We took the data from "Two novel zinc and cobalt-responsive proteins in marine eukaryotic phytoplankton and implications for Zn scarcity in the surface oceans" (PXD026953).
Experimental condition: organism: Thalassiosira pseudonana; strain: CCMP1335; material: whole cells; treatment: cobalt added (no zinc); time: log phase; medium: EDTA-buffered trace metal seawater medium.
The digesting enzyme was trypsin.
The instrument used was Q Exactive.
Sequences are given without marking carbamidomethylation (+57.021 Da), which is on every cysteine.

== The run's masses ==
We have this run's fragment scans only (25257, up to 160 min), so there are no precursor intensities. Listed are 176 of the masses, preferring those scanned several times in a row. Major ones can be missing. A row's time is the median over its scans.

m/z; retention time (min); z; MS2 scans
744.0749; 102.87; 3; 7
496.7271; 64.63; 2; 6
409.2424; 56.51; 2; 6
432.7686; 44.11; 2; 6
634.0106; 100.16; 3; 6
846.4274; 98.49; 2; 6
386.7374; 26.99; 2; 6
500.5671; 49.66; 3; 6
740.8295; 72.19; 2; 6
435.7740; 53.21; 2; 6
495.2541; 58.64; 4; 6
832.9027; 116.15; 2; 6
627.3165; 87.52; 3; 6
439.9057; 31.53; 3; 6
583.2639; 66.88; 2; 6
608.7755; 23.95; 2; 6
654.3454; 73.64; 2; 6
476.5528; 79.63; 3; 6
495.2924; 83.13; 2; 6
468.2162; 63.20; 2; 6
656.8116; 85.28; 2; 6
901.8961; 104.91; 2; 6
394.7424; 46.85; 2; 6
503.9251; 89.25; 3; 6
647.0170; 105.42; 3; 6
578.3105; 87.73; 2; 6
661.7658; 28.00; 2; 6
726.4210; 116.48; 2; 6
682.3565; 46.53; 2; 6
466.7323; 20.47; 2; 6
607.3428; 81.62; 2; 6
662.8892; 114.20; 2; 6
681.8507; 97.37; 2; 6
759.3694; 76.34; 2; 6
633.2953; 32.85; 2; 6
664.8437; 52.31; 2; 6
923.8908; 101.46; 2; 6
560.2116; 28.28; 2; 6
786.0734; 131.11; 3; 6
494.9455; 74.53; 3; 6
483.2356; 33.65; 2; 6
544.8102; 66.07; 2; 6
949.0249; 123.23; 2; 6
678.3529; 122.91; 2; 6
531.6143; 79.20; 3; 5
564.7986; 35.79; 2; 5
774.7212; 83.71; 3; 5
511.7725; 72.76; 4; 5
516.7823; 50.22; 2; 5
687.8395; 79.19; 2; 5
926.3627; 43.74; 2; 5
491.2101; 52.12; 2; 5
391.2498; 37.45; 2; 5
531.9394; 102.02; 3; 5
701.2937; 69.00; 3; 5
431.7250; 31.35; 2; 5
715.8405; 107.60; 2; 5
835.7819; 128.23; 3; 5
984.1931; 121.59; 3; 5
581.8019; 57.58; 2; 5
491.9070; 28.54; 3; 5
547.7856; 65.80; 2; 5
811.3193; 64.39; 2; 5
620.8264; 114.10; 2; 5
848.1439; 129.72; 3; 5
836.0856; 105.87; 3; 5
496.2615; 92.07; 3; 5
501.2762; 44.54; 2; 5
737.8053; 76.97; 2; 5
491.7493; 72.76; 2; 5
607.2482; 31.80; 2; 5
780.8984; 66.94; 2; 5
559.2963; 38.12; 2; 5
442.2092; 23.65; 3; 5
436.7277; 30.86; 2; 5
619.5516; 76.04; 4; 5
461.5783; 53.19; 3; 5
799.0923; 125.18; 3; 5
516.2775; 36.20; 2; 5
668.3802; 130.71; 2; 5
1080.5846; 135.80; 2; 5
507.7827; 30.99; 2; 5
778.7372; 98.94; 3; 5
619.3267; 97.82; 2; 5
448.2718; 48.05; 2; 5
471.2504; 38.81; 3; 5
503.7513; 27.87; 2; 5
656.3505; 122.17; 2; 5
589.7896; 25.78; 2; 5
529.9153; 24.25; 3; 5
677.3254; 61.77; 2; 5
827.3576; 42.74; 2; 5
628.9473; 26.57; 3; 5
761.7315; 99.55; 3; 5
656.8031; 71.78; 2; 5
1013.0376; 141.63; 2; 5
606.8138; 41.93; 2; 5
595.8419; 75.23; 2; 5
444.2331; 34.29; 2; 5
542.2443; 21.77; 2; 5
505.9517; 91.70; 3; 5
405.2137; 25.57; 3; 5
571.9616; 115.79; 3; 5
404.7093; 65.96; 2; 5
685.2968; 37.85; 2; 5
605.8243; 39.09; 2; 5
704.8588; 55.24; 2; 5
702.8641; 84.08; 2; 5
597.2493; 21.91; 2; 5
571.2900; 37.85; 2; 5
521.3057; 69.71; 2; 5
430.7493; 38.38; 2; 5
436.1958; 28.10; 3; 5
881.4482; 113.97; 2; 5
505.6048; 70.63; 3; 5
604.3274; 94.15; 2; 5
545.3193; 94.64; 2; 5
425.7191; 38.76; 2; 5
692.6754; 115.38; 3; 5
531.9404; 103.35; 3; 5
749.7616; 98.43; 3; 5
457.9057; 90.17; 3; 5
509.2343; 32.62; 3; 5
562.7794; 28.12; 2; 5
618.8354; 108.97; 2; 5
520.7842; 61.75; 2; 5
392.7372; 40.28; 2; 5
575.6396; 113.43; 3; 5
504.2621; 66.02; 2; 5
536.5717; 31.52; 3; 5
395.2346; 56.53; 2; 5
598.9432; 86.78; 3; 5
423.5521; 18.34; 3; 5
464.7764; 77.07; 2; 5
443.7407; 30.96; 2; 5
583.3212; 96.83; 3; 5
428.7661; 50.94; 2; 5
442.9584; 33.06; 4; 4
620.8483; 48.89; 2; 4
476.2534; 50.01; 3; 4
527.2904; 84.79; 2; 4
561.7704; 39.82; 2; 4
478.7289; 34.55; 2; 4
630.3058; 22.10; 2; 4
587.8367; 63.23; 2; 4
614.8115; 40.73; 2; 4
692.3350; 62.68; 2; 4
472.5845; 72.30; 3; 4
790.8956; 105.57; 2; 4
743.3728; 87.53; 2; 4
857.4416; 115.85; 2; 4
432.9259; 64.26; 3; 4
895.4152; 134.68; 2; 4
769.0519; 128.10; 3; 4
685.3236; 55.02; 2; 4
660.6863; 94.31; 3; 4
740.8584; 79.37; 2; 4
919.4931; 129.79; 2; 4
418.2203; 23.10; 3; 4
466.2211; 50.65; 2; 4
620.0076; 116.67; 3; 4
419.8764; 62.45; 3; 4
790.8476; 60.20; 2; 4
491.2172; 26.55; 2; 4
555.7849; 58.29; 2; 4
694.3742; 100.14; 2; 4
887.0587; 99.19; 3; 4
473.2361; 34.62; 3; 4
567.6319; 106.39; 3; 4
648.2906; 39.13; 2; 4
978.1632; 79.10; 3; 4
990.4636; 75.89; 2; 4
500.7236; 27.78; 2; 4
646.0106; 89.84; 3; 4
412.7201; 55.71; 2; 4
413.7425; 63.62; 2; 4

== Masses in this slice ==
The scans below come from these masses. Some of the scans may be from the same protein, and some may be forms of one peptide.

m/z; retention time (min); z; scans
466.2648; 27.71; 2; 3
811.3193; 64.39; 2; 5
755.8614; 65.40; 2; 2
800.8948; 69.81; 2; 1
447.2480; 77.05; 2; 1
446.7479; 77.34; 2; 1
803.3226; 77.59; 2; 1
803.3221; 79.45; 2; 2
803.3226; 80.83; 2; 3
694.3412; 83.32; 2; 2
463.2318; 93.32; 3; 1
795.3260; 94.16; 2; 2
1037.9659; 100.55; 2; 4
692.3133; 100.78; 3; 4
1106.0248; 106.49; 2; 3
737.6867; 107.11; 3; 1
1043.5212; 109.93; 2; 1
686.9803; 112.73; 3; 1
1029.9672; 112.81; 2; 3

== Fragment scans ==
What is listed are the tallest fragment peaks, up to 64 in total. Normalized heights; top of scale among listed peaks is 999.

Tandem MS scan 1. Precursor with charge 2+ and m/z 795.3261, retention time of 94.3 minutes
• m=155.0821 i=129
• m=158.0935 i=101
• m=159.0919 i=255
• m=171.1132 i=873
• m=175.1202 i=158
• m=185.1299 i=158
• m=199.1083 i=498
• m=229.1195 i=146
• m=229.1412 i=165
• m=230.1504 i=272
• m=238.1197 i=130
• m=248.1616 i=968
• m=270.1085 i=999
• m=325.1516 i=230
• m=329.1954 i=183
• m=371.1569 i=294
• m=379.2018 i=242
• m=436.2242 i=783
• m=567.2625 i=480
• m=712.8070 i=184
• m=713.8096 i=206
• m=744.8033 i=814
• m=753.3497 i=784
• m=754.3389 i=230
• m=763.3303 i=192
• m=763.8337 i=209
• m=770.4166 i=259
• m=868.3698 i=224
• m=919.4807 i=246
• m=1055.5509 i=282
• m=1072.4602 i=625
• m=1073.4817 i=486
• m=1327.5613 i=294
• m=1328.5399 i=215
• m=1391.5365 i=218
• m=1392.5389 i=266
Peak assignments: 155.0821 internal PG, 159.0919 imm W, 171.1132 a2, 199.1083 b2, 230.1504 y2-H2O, 238.1197 b3-H2O, 248.1616 y2, 270.1085 internal PGD, 371.1569 b4, 379.2018 y3, 436.2242 y4, 567.2625 y5, 712.8070 y13-CH4SO++, 744.8033 y13++, 753.3497 y6, 763.3303 precursor-CH4SO++, 763.8337 precursor-CH4SO++ isotope, 868.3698 y7, 1072.4602 y9, 1391.5365 y12, 1392.5389 y12 isotope
ID: TPGDM(ox)GFDWMGMTK
ID confidence: 0.99
Runners-up: -
Protein: Fucoxanthin chlorophyll a/c light-harvesting protein (Lhcr10, B8C2Y4, Thalassiosira pseudonana)

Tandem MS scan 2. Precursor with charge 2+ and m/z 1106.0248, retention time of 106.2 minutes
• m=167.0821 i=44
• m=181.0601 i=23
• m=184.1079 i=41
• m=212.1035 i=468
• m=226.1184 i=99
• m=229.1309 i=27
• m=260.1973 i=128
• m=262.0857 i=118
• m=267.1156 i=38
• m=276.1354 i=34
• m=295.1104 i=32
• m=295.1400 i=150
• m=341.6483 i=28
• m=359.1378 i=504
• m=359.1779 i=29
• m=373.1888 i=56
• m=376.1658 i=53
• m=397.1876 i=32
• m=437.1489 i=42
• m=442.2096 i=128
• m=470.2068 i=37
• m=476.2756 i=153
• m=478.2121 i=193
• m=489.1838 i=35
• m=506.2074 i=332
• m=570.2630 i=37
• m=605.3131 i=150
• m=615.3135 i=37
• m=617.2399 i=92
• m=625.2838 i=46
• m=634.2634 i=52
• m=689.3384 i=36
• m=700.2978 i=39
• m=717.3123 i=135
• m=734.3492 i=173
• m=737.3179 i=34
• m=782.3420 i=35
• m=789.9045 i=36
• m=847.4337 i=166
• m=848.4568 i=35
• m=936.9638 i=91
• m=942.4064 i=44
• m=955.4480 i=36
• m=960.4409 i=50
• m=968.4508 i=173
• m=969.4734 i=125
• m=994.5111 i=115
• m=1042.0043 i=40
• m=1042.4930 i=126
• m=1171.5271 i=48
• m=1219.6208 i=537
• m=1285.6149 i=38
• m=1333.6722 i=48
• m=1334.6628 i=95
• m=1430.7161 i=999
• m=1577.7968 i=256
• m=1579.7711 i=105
Peak assignments: 184.1079 internal PN-CO, 212.1035 internal PN, 226.1184 internal PQ, 260.1973 y2, 262.0857 internal NM(ox), 267.1156 internal M(ox)F-CO, 276.1354 b3, 295.1104 internal M(ox)F, 359.1378 internal PNM(ox), 373.1888 b4, 470.2068 b5-NH3, 476.2756 y4, 506.2074 internal FPNM(ox), 605.3131 y5, 615.3135 internal PQFLE, 617.2399 b6-NH3, 634.2634 b6, 734.3492 y6, 847.4337 y7, 968.4508 y16++, 994.5111 y8, 1042.0043 y17++, 1219.6208 y10, 1333.6722 y11, 1430.7161 y12, 1577.7968 y13
ID: GAFPNM(ox)FPNPQFLEESEIK
ID confidence: 0.99
Runners-up: -
Protein: Fucoxanthin chlorophyll a/c light-harvesting protein (Lhcr10, B8C2Y4, Thalassiosira pseudonana)

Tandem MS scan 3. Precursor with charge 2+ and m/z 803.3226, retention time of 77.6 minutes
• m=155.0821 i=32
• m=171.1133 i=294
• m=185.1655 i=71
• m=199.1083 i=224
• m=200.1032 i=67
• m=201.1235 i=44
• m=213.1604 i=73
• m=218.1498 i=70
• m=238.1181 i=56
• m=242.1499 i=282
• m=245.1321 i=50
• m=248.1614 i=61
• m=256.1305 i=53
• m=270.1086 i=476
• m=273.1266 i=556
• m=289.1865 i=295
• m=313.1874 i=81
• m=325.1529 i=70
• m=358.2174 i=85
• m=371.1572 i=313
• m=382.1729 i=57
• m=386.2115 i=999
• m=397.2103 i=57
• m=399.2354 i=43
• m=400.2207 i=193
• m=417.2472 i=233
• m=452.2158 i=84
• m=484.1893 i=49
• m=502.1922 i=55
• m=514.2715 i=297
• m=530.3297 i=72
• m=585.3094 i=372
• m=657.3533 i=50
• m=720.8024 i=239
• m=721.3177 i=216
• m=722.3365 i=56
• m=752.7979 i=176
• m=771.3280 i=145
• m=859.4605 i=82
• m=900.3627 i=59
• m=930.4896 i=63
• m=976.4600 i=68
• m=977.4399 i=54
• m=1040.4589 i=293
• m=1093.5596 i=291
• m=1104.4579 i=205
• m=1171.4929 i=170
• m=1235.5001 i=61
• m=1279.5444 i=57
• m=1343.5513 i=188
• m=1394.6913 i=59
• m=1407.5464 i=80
Against scan 1, this peptide measures about 15.99 Da heavier. The peaks in common include that scan's b2, b4 and y2. Shifted by that mass, divided by the ion's charge: scan 1's y4 to 452.2158, y12 to 1407.5464, y13++ to 752.7979.
Peak assignments: 171.1133 a2, 199.1083 b2, 238.1181 b3-H2O, 248.1614 y2, 256.1305 b3, 270.1086 internal PGD, 371.1572 b4, 452.2158 y4, 484.1893 b5-H2O, 502.1922 b5, 720.8024 y13-CH4SO++, 752.7979 y13++, 771.3280 precursor-CH4SO++, 900.3627 y7, 1040.4589 y9-CH4SO, 1104.4579 y9, 1171.4929 y10-CH4SO, 1235.5001 y10, 1343.5513 y12-CH4SO, 1407.5464 y12
ID: TPGDMGFDWM(ox)GM(ox)TK
ID confidence: 0.99
Runners-up: -
Protein: Fucoxanthin chlorophyll a/c light-harvesting protein (Lhcr10, B8C2Y4, Thalassiosira pseudonana)

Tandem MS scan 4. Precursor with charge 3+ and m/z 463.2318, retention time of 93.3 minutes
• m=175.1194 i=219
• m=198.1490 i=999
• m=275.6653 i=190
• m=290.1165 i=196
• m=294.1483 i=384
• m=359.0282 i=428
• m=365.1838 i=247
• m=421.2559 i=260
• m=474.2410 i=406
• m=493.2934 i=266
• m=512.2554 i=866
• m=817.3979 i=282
Peak assignments: 290.1165 b3, 294.1483 y2, 365.1838 y3, 474.2410 b5, 512.2554 y4
ID: AAM(ox)IAMASLFAM(ox)K
ID confidence: 0.90
Runners-up: -
Protein: Fucoxanthin chlorophyll a/c light-harvesting protein (Lhcr10, B8C2Y4, Thalassiosira pseudonana)

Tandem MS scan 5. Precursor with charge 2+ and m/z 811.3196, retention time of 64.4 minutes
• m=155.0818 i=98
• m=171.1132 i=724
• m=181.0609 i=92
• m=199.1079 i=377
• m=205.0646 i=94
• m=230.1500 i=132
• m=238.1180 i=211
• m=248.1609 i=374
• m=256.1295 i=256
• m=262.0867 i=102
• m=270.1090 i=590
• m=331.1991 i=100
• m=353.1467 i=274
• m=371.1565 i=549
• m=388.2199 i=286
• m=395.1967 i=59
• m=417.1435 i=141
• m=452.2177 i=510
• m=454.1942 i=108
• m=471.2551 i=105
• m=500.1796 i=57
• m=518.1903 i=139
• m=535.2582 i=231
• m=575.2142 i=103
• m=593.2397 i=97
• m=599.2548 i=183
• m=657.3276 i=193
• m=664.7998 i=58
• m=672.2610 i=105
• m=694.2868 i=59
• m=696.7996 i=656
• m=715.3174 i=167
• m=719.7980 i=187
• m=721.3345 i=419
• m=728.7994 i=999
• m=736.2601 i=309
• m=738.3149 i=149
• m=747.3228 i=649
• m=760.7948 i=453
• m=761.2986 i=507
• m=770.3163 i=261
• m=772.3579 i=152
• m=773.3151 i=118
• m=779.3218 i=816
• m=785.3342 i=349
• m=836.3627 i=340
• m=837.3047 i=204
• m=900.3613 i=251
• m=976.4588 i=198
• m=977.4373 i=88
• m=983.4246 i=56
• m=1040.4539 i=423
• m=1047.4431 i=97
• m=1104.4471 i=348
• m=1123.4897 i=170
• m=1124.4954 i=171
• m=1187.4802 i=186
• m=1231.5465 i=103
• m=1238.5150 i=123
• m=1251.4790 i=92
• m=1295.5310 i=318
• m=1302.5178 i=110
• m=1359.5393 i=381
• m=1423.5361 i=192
Relative to scan 3, this peptide measures about 15.99 Da heavier. Shared peaks include that scan's b2, b3, b4, y2, y7 and y9. Shifted by that mass, divided by the ion's charge: scan 3's b5 to 518.1903, y10 to 1251.4790, y12 to 1423.5361, y13++ to 760.7948.
Peak assignments: 171.1132 a2, 199.1079 b2, 230.1500 y2-H2O, 238.1180 b3-H2O, 248.1609 y2, 256.1295 b3, 270.1090 internal PGD, 353.1467 b4-H2O, 371.1565 b4, 417.1435 internal PGDM(ox), 454.1942 b5-CH4SO, 500.1796 b5-H2O, 518.1903 b5, 575.2142 b6, 599.2548 y5, 728.7994 y13-CH4SO++, 760.7948 y13++, 761.2986 y13++ isotope, 773.3151 b8-CH4SO, 779.3218 precursor-CH4SO++, 785.3342 y6, 837.3047 b8, 900.3613 y7, 1104.4471 y9, 1187.4802 y10-CH4SO, 1251.4790 y10, 1302.5178 y11-CH4SO, 1359.5393 y12-CH4SO, 1423.5361 y12
ID: TPGDM(ox)GFDWM(diox)GMTK
ID confidence: 0.65
Runners-up: TPGDM(ox)GFDWMGM(diox)TK (0.25)
The peaks do not settle the modification site.
Protein: Fucoxanthin chlorophyll a/c light-harvesting protein (Lhcr10, B8C2Y4, Thalassiosira pseudonana)

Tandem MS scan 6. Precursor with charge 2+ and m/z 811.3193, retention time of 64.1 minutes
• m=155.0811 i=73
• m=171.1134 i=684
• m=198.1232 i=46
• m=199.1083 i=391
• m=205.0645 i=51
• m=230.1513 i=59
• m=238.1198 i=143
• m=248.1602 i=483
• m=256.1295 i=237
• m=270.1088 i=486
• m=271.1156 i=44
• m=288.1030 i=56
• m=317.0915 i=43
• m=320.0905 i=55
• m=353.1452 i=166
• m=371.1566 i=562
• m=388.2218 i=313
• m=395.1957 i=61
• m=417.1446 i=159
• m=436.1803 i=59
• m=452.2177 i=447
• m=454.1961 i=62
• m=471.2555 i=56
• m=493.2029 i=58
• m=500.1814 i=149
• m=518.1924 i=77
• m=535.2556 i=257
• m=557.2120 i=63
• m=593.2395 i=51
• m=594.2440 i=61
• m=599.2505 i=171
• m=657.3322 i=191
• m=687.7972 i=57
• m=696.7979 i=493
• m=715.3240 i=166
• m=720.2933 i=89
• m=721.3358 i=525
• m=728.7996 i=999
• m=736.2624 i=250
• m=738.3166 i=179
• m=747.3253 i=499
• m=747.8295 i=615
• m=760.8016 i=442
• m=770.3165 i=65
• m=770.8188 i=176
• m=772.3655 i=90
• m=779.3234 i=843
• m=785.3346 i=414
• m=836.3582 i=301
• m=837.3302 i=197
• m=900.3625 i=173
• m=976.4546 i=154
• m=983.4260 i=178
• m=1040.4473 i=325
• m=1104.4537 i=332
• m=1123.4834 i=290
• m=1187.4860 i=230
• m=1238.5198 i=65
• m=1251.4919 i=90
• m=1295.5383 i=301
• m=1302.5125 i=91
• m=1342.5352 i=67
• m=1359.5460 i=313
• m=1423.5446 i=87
Against scan 3, this peptide measures about 15.99 Da heavier. Shared peaks include that scan's b2, b3, b4, y2, y7 and y9. Moved by the same mass, divided by the ion's charge: that scan's b5 to 518.1924, y10 to 1251.4919, y12 to 1423.5446, y13++ to 760.8016.
Peak assignments: 171.1134 a2, 199.1083 b2, 230.1513 y2-H2O, 238.1198 b3-H2O, 248.1602 y2, 256.1295 b3, 270.1088 internal PGD, 320.0905 internal GDM(ox), 353.1452 b4-H2O, 371.1566 b4, 417.1446 internal PGDM(ox), 454.1961 b5-CH4SO, 500.1814 b5-H2O, 518.1924 b5, 599.2505 y5, 728.7996 y13-CH4SO++, 760.8016 y13++, 779.3234 precursor-CH4SO++, 785.3346 y6, 900.3625 y7, 1104.4537 y9, 1187.4860 y10-CH4SO, 1251.4919 y10, 1302.5125 y11-CH4SO, 1359.5460 y12-CH4SO, 1423.5446 y12
ID: TPGDM(ox)GFDWM(diox)GMTK
ID confidence: 0.55
Runners-up: TPGDM(ox)GFDWMGM(diox)TK (0.30); other (0.15)
The peaks do not settle the modification site.
Protein: Fucoxanthin chlorophyll a/c light-harvesting protein (Lhcr10, B8C2Y4, Thalassiosira pseudonana)

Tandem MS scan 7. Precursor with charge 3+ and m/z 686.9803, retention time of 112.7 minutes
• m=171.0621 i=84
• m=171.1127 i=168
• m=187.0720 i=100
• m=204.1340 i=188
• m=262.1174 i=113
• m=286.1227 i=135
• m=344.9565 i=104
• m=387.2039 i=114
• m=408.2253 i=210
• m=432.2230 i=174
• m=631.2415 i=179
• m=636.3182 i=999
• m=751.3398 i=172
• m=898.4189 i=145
Peak assignments: 171.1127 b2, 187.0720 internal GE, 204.1340 y2, 262.1174 internal FN, 286.1227 internal PMG, 408.2253 y4, 432.2230 b4, 631.2415 internal PEM(ox)AGE, 636.3182 y6, 751.3398 y7, 898.4189 y8
ID: VAFNPEM(ox)AGEVFDPMGFGK
ID confidence: 0.90
Runners-up: -
Protein: Fucoxanthin chlorophyll a/c light-harvesting protein (Lhcr10, B8C2Y4, Thalassiosira pseudonana)

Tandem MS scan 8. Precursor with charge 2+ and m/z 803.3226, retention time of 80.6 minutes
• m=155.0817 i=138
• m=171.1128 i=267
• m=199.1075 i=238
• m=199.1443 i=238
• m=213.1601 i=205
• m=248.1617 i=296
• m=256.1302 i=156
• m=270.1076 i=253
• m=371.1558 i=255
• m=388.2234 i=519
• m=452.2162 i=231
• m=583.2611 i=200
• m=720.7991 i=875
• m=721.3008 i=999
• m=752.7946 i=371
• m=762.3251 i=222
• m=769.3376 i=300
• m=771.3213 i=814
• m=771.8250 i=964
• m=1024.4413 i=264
Same precursor as scan 3, but 3 min later. A modification may sit on another residue here, which would move the fragments between the two sites. Recurring here: that scan's b2, b3, b4, y2, y4 and y13++.
Peak assignments: 171.1128 a2, 199.1075 b2, 248.1617 y2, 256.1302 b3, 270.1076 internal PGD, 371.1558 b4, 452.2162 y4, 583.2611 y5, 720.7991 y13-CH4SO++, 721.3008 y13-CH4SO++ isotope, 752.7946 y13++, 769.3376 y6, 771.3213 precursor-CH4SO++, 771.8250 precursor-CH4SO++ isotope
ID: TPGDM(ox)GFDWMGM(ox)TK
ID confidence: 0.95
Runners-up: TPGDM(ox)GFDWM(ox)GMTK (0.05)
The peaks do not settle the modification site.
Protein: Fucoxanthin chlorophyll a/c light-harvesting protein (Lhcr10, B8C2Y4, Thalassiosira pseudonana)

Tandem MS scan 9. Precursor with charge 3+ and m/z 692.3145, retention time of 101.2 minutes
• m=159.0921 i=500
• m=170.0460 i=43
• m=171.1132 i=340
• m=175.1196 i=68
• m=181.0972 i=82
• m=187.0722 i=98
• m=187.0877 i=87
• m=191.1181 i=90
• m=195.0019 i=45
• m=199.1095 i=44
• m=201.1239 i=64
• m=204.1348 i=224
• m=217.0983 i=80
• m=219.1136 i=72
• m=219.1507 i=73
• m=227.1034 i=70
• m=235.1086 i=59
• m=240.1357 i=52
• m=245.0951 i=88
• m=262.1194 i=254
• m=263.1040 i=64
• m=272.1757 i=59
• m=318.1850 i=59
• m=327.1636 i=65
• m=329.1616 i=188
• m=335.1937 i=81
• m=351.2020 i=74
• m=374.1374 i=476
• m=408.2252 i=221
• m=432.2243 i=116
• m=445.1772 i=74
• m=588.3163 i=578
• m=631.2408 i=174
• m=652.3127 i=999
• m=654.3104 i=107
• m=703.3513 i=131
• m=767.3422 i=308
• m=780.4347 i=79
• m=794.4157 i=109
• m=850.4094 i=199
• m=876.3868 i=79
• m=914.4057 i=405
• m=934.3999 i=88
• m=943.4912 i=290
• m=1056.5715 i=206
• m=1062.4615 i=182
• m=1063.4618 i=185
Relative to scan 7, this peptide measures about 16.00 Da heavier. Shared peaks include that scan's b2, b4, y2 and y4. Shifted by that mass: that scan's y6 to 652.3127, y7 to 767.3422, y8 to 914.4057.
Peak assignments: 171.1132 b2, 204.1348 y2, 262.1194 internal GFG, 318.1850 b3, 351.2020 y3, 374.1374 internal PEM(ox), 408.2252 y4, 432.2243 b4, 445.1772 internal PEM(ox)A, 588.3163 y6-CH4SO, 631.2408 internal PEM(ox)AGE, 652.3127 y6, 767.3422 y7, 850.4094 y8-CH4SO, 876.3868 b8, 914.4057 y8, 1062.4615 b10, 1063.4618 b10 isotope
ID: VAFNPEM(ox)AGEVFDPM(ox)GFGK
ID confidence: 0.99
Runners-up: -
Protein: Fucoxanthin chlorophyll a/c light-harvesting protein (Lhcr10, B8C2Y4, Thalassiosira pseudonana)

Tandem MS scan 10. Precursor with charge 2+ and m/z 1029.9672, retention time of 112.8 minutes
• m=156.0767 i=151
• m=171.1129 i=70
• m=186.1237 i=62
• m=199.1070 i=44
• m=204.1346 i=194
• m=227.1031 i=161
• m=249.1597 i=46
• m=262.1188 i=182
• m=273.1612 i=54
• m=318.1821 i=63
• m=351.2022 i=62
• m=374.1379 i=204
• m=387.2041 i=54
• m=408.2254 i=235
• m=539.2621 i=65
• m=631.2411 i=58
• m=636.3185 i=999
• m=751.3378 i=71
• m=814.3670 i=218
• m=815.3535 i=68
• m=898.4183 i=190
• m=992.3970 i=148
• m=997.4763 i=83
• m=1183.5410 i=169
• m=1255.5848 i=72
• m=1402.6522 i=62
Same neutral mass as scan 7, at another charge and at about the same time. The peaks in common include that scan's b2, y2, y4, y6, y7 and y8.
Peak assignments: 171.1129 b2, 186.1237 y2-H2O, 199.1070 internal PE-CO, 204.1346 y2, 227.1031 internal PE, 262.1188 internal FN, 318.1821 b3, 351.2022 y3, 374.1379 internal PEM(ox), 408.2254 y4, 539.2621 y5, 631.2411 internal PEM(ox)AGE, 636.3185 y6, 751.3378 y7, 814.3670 y15++, 898.4183 y8, 997.4763 y9, 1183.5410 y11
ID: VAFNPEM(ox)AGEVFDPMGFGK
ID confidence: 0.99
Runners-up: -
Protein: Fucoxanthin chlorophyll a/c light-harvesting protein (Lhcr10, B8C2Y4, Thalassiosira pseudonana)

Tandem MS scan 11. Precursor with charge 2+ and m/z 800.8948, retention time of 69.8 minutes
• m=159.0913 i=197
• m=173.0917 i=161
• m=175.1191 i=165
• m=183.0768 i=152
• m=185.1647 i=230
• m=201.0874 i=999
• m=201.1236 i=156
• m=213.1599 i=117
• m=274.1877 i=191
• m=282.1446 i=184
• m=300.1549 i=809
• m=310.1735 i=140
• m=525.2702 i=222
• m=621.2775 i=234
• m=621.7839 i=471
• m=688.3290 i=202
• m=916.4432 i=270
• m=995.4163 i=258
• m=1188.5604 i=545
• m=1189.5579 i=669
Peak assignments: 173.0917 a2, 183.0768 b2-H2O, 185.1647 internal VI-CO, 201.0874 b2, 201.1236 internal IS, 213.1599 internal VI, 282.1446 b3-H2O, 300.1549 b3, 310.1735 y2, 525.2702 y4, 688.3290 y5, 916.4432 y7, 1188.5604 y10, 1189.5579 y10 isotope
ID: EAVISNADLYNTYK
ID confidence: 0.99
Runners-up: -
Protein: Amine oxidase domain-containing protein (THAPSDRAFT_21900, B8BYM5, Thalassiosira pseudonana)

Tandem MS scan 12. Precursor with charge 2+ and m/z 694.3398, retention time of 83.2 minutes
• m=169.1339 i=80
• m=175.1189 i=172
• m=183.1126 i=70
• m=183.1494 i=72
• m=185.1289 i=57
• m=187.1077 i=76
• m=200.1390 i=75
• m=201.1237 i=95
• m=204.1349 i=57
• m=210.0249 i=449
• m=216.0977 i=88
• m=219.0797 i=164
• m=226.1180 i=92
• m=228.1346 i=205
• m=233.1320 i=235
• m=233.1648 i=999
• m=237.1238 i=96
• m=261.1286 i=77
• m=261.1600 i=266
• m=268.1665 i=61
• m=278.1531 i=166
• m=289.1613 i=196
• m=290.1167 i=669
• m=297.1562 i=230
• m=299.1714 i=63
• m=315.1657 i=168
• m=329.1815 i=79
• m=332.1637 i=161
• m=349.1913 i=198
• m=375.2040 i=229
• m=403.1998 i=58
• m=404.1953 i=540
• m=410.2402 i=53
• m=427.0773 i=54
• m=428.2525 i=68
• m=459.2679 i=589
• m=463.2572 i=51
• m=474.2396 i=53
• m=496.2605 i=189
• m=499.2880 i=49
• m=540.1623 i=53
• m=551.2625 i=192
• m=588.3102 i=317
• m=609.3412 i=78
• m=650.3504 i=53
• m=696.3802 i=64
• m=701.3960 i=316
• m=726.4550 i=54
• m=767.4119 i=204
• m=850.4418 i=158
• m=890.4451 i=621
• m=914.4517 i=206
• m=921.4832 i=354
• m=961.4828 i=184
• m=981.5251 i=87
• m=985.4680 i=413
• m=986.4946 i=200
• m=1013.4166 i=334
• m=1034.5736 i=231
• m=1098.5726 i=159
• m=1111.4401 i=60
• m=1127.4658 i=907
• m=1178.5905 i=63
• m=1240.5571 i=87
Peak assignments: 226.1180 b3-CH4SO, 261.1286 y2-NH3, 278.1531 y2, 290.1167 b3, 332.1637 y3-NH3, 349.1913 y3, 375.2040 y7-H2O++, 403.1998 b4, 410.2402 b5-CH4SO, 474.2396 b5, 496.2605 y4, 609.3412 y5, 696.3802 y6, 767.4119 y7, 914.4517 y8, 921.4832 y9-CH4SO, 1034.5736 y10-CH4SO, 1098.5726 y10
ID: AAM(ox)IAM(ox)ASLFAMK
ID confidence: 0.99
Runners-up: -
Protein: Fucoxanthin chlorophyll a/c light-harvesting protein (Lhcr10, B8C2Y4, Thalassiosira pseudonana)
Probably mixed in: VTNLAPLEFPCK [z=2] - 201.1237 b2, 315.1657 b3, 404.1953 y3, 428.2525 b4, 499.2880 b5, 551.2625 y4, 890.4451 y7, 961.4828 y8

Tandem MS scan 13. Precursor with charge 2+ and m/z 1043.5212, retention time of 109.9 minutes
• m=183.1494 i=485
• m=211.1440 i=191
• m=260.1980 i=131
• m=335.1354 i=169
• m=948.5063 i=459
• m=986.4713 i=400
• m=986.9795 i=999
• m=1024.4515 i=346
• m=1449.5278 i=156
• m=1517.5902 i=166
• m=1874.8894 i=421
Peak assignments: 183.1494 a2, 211.1440 b2, 260.1980 y2, 948.5063 y8, 986.4713 y18++, 986.9795 y18++ isotope, 1024.4515 b10, 1874.8894 y17
ID: LPPNDSEDGVLPEVAEYLK picked at isotope +1
ID confidence: 0.90
Runners-up: -
Protein: EF containing protein (THAPS_269232, B5YMR6, Thalassiosira pseudonana)

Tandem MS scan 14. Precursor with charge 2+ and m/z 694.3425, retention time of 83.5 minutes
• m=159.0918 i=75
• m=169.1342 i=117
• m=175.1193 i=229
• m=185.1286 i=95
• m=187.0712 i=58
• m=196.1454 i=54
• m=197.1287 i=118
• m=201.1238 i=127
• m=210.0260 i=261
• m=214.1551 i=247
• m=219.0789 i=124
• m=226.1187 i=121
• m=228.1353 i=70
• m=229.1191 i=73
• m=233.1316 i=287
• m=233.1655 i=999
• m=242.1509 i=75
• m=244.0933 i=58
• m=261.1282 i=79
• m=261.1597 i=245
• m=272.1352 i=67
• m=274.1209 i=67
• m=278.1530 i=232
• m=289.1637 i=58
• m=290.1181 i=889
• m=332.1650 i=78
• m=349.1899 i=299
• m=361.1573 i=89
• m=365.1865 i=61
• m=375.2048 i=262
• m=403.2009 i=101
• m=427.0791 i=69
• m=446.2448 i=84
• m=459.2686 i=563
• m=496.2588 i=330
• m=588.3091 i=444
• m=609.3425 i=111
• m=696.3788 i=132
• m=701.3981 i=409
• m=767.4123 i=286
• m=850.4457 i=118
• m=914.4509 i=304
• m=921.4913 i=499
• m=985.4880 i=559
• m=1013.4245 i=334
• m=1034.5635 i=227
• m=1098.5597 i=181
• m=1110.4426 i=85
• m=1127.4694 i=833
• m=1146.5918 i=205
The same precursor as scan 12 and at about the same time. Shared peaks include that scan's y2, y3, y4, y5, y6, y7, y8 and y10.
Peak assignments: 226.1187 b3-CH4SO, 261.1282 y2-NH3, 278.1530 y2, 290.1181 b3, 332.1650 y3-NH3, 349.1899 y3, 375.2048 y7-H2O++, 403.2009 b4, 496.2588 y4, 609.3425 y5, 696.3788 y6, 767.4123 y7, 850.4457 y8-CH4SO, 914.4509 y8, 921.4913 y9-CH4SO, 985.4880 y9, 1034.5635 y10-CH4SO, 1098.5597 y10
ID: AAM(ox)IAM(ox)ASLFAMK
ID confidence: 0.99
Runners-up: -
Protein: Fucoxanthin chlorophyll a/c light-harvesting protein (Lhcr10, B8C2Y4, Thalassiosira pseudonana)

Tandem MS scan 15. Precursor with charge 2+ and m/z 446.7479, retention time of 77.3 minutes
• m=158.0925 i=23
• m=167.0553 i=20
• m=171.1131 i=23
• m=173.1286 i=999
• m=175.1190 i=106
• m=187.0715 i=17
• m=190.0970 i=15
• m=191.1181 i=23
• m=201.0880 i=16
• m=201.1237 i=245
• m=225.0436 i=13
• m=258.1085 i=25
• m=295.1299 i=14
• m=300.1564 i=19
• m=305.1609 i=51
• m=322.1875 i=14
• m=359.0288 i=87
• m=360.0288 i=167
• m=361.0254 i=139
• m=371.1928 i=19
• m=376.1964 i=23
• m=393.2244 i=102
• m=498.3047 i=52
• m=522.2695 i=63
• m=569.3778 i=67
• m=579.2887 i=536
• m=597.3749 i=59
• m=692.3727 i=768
Peak assignments: 158.0925 y1-NH3, 171.1131 internal LG, 173.1286 a2, 175.1190 y1, 187.0715 internal GE, 201.0880 internal EA, 201.1237 b2, 258.1085 internal GEA, 300.1564 internal LGE, 305.1609 y2-NH3, 322.1875 y2, 371.1928 internal LGEA, 376.1964 y3-NH3, 393.2244 y3, 522.2695 y4, 579.2887 y5, 692.3727 y6
ID: SILGEAFR
ID confidence: 0.99
Runners-up: -
Protein: EF containing protein (THAPS_269232, B5YMR6, Thalassiosira pseudonana)

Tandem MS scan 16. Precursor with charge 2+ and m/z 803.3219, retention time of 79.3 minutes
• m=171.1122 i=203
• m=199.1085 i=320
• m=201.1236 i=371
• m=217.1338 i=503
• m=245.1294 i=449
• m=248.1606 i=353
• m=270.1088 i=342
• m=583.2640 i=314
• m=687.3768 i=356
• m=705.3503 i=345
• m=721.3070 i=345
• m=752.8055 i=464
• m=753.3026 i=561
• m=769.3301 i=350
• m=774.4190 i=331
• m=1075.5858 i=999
Same precursor as scan 3, but 2 min later. A modification may sit on another residue here, which would move the fragments between the two sites. Shared peaks include scan 3's b2, y2 and y13++.
Peak assignments: 171.1122 a2, 199.1085 b2, 248.1606 y2, 270.1088 internal PGD, 583.2640 y5, 752.8055 y13++, 753.3026 y13++ isotope, 769.3301 y6
ID: TPGDM(ox)GFDWM(ox)GMTK
ID confidence: 0.60
Runners-up: TPGDM(ox)GFDWMGM(ox)TK (0.25)
The peaks do not settle the modification site.
Protein: Fucoxanthin chlorophyll a/c light-harvesting protein (Lhcr10, B8C2Y4, Thalassiosira pseudonana)

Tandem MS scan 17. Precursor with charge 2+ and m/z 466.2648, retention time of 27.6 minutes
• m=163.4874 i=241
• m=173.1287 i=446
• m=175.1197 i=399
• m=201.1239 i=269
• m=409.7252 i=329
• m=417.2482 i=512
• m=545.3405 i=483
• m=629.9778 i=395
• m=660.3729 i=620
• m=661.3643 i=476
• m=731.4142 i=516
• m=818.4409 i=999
Peak assignments: 173.1287 a2, 175.1197 y1, 201.1239 b2, 409.7252 y7++, 417.2482 y3, 545.3405 y4, 660.3729 y5, 731.4142 y6, 818.4409 y7
ID: LSADKLER
ID confidence: 0.99
Runners-up: -
Protein: Fucoxanthin chlorophyll a/c light-harvesting protein (Lhcr10, B8C2Y4, Thalassiosira pseudonana)

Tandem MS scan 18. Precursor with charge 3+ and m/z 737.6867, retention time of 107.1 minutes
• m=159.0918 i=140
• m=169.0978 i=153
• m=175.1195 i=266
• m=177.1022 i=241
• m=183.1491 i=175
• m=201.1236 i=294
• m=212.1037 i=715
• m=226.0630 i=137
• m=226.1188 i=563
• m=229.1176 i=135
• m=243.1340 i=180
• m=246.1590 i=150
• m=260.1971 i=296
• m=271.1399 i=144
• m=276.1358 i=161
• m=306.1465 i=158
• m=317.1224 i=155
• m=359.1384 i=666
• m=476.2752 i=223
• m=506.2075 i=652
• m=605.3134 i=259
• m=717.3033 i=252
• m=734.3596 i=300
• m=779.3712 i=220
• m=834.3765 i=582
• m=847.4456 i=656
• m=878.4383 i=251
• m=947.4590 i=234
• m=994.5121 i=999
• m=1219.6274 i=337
Same neutral mass as scan 2, in a different charge state. Recurring here: scan 2's b3, y2, y4, y5, y6, y7, y8 and y10.
Peak assignments: 260.1971 y2, 276.1358 b3, 359.1384 internal PNM(ox), 476.2752 y4, 506.2075 internal FPNM(ox), 605.3134 y5, 717.3033 internal PNM(ox)FPN, 734.3596 y6, 847.4456 y7, 994.5121 y8, 1219.6274 y10
ID: GAFPNM(ox)FPNPQFLEESEIK
ID confidence: 0.90
Runners-up: -
Protein: Fucoxanthin chlorophyll a/c light-harvesting protein (Lhcr10, B8C2Y4, Thalassiosira pseudonana)

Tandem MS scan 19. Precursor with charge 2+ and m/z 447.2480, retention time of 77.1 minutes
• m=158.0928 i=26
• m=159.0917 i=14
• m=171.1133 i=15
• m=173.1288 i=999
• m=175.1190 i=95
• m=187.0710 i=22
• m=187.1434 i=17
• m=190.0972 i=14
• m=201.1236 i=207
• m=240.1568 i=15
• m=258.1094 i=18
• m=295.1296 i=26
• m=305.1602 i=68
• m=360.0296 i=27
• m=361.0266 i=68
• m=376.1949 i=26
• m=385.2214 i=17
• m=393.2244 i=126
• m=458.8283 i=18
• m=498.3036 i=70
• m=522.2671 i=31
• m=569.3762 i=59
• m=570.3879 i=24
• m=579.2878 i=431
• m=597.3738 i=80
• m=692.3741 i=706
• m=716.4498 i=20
Peak assignments: 158.0928 y1-NH3, 171.1133 internal LG, 173.1288 a2, 175.1190 y1, 187.0710 internal GE, 201.1236 b2, 258.1094 internal GEA, 305.1602 y2-NH3, 376.1949 y3-NH3, 393.2244 y3, 522.2671 y4, 579.2878 y5, 692.3741 y6
ID: SILGEAFR picked at isotope +1
ID confidence: 0.99
Runners-up: -
Protein: EF containing protein (THAPS_269232, B5YMR6, Thalassiosira pseudonana)

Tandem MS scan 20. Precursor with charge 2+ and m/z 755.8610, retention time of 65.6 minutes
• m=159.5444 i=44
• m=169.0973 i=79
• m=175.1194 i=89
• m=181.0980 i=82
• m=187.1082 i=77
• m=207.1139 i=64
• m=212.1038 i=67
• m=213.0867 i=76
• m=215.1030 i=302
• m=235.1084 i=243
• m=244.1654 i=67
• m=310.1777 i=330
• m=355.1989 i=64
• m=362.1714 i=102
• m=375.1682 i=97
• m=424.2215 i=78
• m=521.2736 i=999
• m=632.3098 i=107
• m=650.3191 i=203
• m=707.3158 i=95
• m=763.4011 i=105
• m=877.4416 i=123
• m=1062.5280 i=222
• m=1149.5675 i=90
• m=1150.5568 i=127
Peak assignments: 187.1082 a2, 207.1139 internal FS-CO, 212.1038 internal PN, 215.1030 b2, 235.1084 internal FS, 310.1777 y2, 362.1714 b3, 375.1682 internal PNY, 424.2215 y3, 521.2736 y4, 632.3098 y5-H2O, 650.3191 y5, 763.4011 y6, 877.4416 y7, 1062.5280 y9, 1149.5675 y10
ID: VDFSGQNLEPNYK
ID confidence: 0.99
Runners-up: -
Protein: EF containing protein (THAPS_269232, B5YMR6, Thalassiosira pseudonana)

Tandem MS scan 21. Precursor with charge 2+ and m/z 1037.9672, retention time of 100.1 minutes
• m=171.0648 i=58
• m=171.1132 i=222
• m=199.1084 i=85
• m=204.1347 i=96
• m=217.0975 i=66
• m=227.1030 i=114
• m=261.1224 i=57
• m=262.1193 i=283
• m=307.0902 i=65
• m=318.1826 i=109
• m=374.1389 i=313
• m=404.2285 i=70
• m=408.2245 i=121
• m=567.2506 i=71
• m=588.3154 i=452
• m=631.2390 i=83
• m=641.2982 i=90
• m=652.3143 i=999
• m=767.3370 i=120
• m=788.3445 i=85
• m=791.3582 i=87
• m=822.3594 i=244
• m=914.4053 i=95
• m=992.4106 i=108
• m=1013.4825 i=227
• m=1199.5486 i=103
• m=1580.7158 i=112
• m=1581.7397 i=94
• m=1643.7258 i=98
Same neutral mass as scan 9, at another charge. The peaks in common include that scan's b2, b3, y2, y4, y6, y7 and y8.
Peak assignments: 171.1132 b2, 199.1084 internal PE-CO, 204.1347 y2, 227.1030 internal PE, 262.1193 internal FN, 318.1826 b3, 374.1389 internal PEM(ox), 408.2245 y4, 588.3154 y6-CH4SO, 631.2390 internal PEM(ox)AGE, 641.2982 b6-NH3, 652.3143 y6, 767.3370 y7, 822.3594 y15++, 914.4053 y8, 1013.4825 y9, 1199.5486 y11, 1643.7258 y15
ID: VAFNPEM(ox)AGEVFDPM(ox)GFGK
ID confidence: 0.99
Runners-up: -
Protein: Fucoxanthin chlorophyll a/c light-harvesting protein (Lhcr10, B8C2Y4, Thalassiosira pseudonana)

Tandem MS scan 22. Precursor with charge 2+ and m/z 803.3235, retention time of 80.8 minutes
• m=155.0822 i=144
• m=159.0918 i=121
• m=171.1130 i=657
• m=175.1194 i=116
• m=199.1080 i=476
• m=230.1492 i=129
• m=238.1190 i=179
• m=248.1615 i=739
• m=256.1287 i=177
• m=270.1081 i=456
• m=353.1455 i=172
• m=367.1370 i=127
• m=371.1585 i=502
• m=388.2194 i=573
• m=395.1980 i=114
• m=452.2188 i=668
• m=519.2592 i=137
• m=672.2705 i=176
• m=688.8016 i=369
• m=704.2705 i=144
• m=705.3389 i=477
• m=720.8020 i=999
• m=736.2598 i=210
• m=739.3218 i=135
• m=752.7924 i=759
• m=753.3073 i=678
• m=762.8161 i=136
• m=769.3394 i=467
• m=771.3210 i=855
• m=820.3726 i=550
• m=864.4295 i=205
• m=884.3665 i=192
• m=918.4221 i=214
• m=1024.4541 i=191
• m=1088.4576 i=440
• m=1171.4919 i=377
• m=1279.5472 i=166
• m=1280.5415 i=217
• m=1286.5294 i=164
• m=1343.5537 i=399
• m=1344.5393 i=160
Same precursor as scan 3, but 3 min later. A modification may sit on another residue here, which would move the fragments between the two sites. Recurring here: scan 3's b2, b3, b4, y2, y4 and y13++.
Peak assignments: 155.0822 internal PG, 159.0918 imm W, 171.1130 a2, 199.1080 b2, 230.1492 y2-H2O, 238.1190 b3-H2O, 248.1615 y2, 256.1287 b3, 270.1081 internal PGD, 353.1455 b4-H2O, 371.1585 b4, 388.2194 y4-CH4SO, 395.1980 y3, 452.2188 y4, 519.2592 y5-CH4SO, 672.2705 y12-CH4SO++, 704.2705 y12++, 705.3389 y6-CH4SO, 720.8020 y13-CH4SO++, 752.7924 y13++, 769.3394 y6, 771.3210 precursor-CH4SO++, 820.3726 y7-CH4SO, 884.3665 y7, 1024.4541 y9-CH4SO, 1088.4576 y9, 1171.4919 y10-CH4SO, 1286.5294 y11-CH4SO
ID: TPGDM(ox)GFDWMGM(ox)TK
ID confidence: 0.99
Runners-up: -
Protein: Fucoxanthin chlorophyll a/c light-harvesting protein (Lhcr10, B8C2Y4, Thalassiosira pseudonana)

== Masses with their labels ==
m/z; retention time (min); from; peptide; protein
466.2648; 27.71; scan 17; LSADKLER; Lhcr10
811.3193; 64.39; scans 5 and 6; TPGDM(ox)GFDWM(diox)GMTK (site uncertain); Lhcr10
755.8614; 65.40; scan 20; VDFSGQNLEPNYK; EF containing protein (B5YMR6)
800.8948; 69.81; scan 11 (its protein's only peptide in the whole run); EAVISNADLYNTYK; Amine oxidase domain-containing protein (B8BYM5) (rests on one peptide)
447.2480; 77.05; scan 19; SILGEAFR picked at isotope +1; EF containing protein (B5YMR6)
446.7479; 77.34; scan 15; SILGEAFR; EF containing protein (B5YMR6)
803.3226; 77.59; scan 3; TPGDMGFDWM(ox)GM(ox)TK; Lhcr10
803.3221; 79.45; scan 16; TPGDM(ox)GFDWM(ox)GMTK (site uncertain); Lhcr10
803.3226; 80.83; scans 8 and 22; TPGDM(ox)GFDWMGM(ox)TK; Lhcr10
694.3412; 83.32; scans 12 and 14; AAM(ox)IAM(ox)ASLFAMK; Lhcr10
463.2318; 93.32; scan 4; AAM(ox)IAMASLFAM(ox)K; Lhcr10
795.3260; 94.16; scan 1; TPGDM(ox)GFDWMGMTK; Lhcr10
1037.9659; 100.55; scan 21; VAFNPEM(ox)AGEVFDPM(ox)GFGK; Lhcr10
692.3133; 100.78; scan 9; VAFNPEM(ox)AGEVFDPM(ox)GFGK; Lhcr10
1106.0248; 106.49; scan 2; GAFPNM(ox)FPNPQFLEESEIK; Lhcr10
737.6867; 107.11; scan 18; GAFPNM(ox)FPNPQFLEESEIK; Lhcr10
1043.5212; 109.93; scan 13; LPPNDSEDGVLPEVAEYLK picked at isotope +1; EF containing protein (B5YMR6)
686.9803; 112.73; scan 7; VAFNPEM(ox)AGEVFDPMGFGK; Lhcr10
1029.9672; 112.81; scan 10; VAFNPEM(ox)AGEVFDPMGFGK; Lhcr10

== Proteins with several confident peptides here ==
- Scans 1, 2, 3, 4, 5, 6, 7, 8, 9, 10, 12, 14, 16, 17, 18, 21 and 22: 5 peptides of Fucoxanthin chlorophyll a/c light-harvesting protein (Lhcr10, B8C2Y4, Thalassiosira pseudonana). These scans cover residues 44-62, 68-86, 160-173, 175-182 and 193-205 of its 220 residues.
- Scans 13, 15, 19 and 20: 3 peptides of EF containing protein (THAPS_269232, B5YMR6, Thalassiosira pseudonana). These scans cover residues 44-56 and 155-181 of its 434 residues.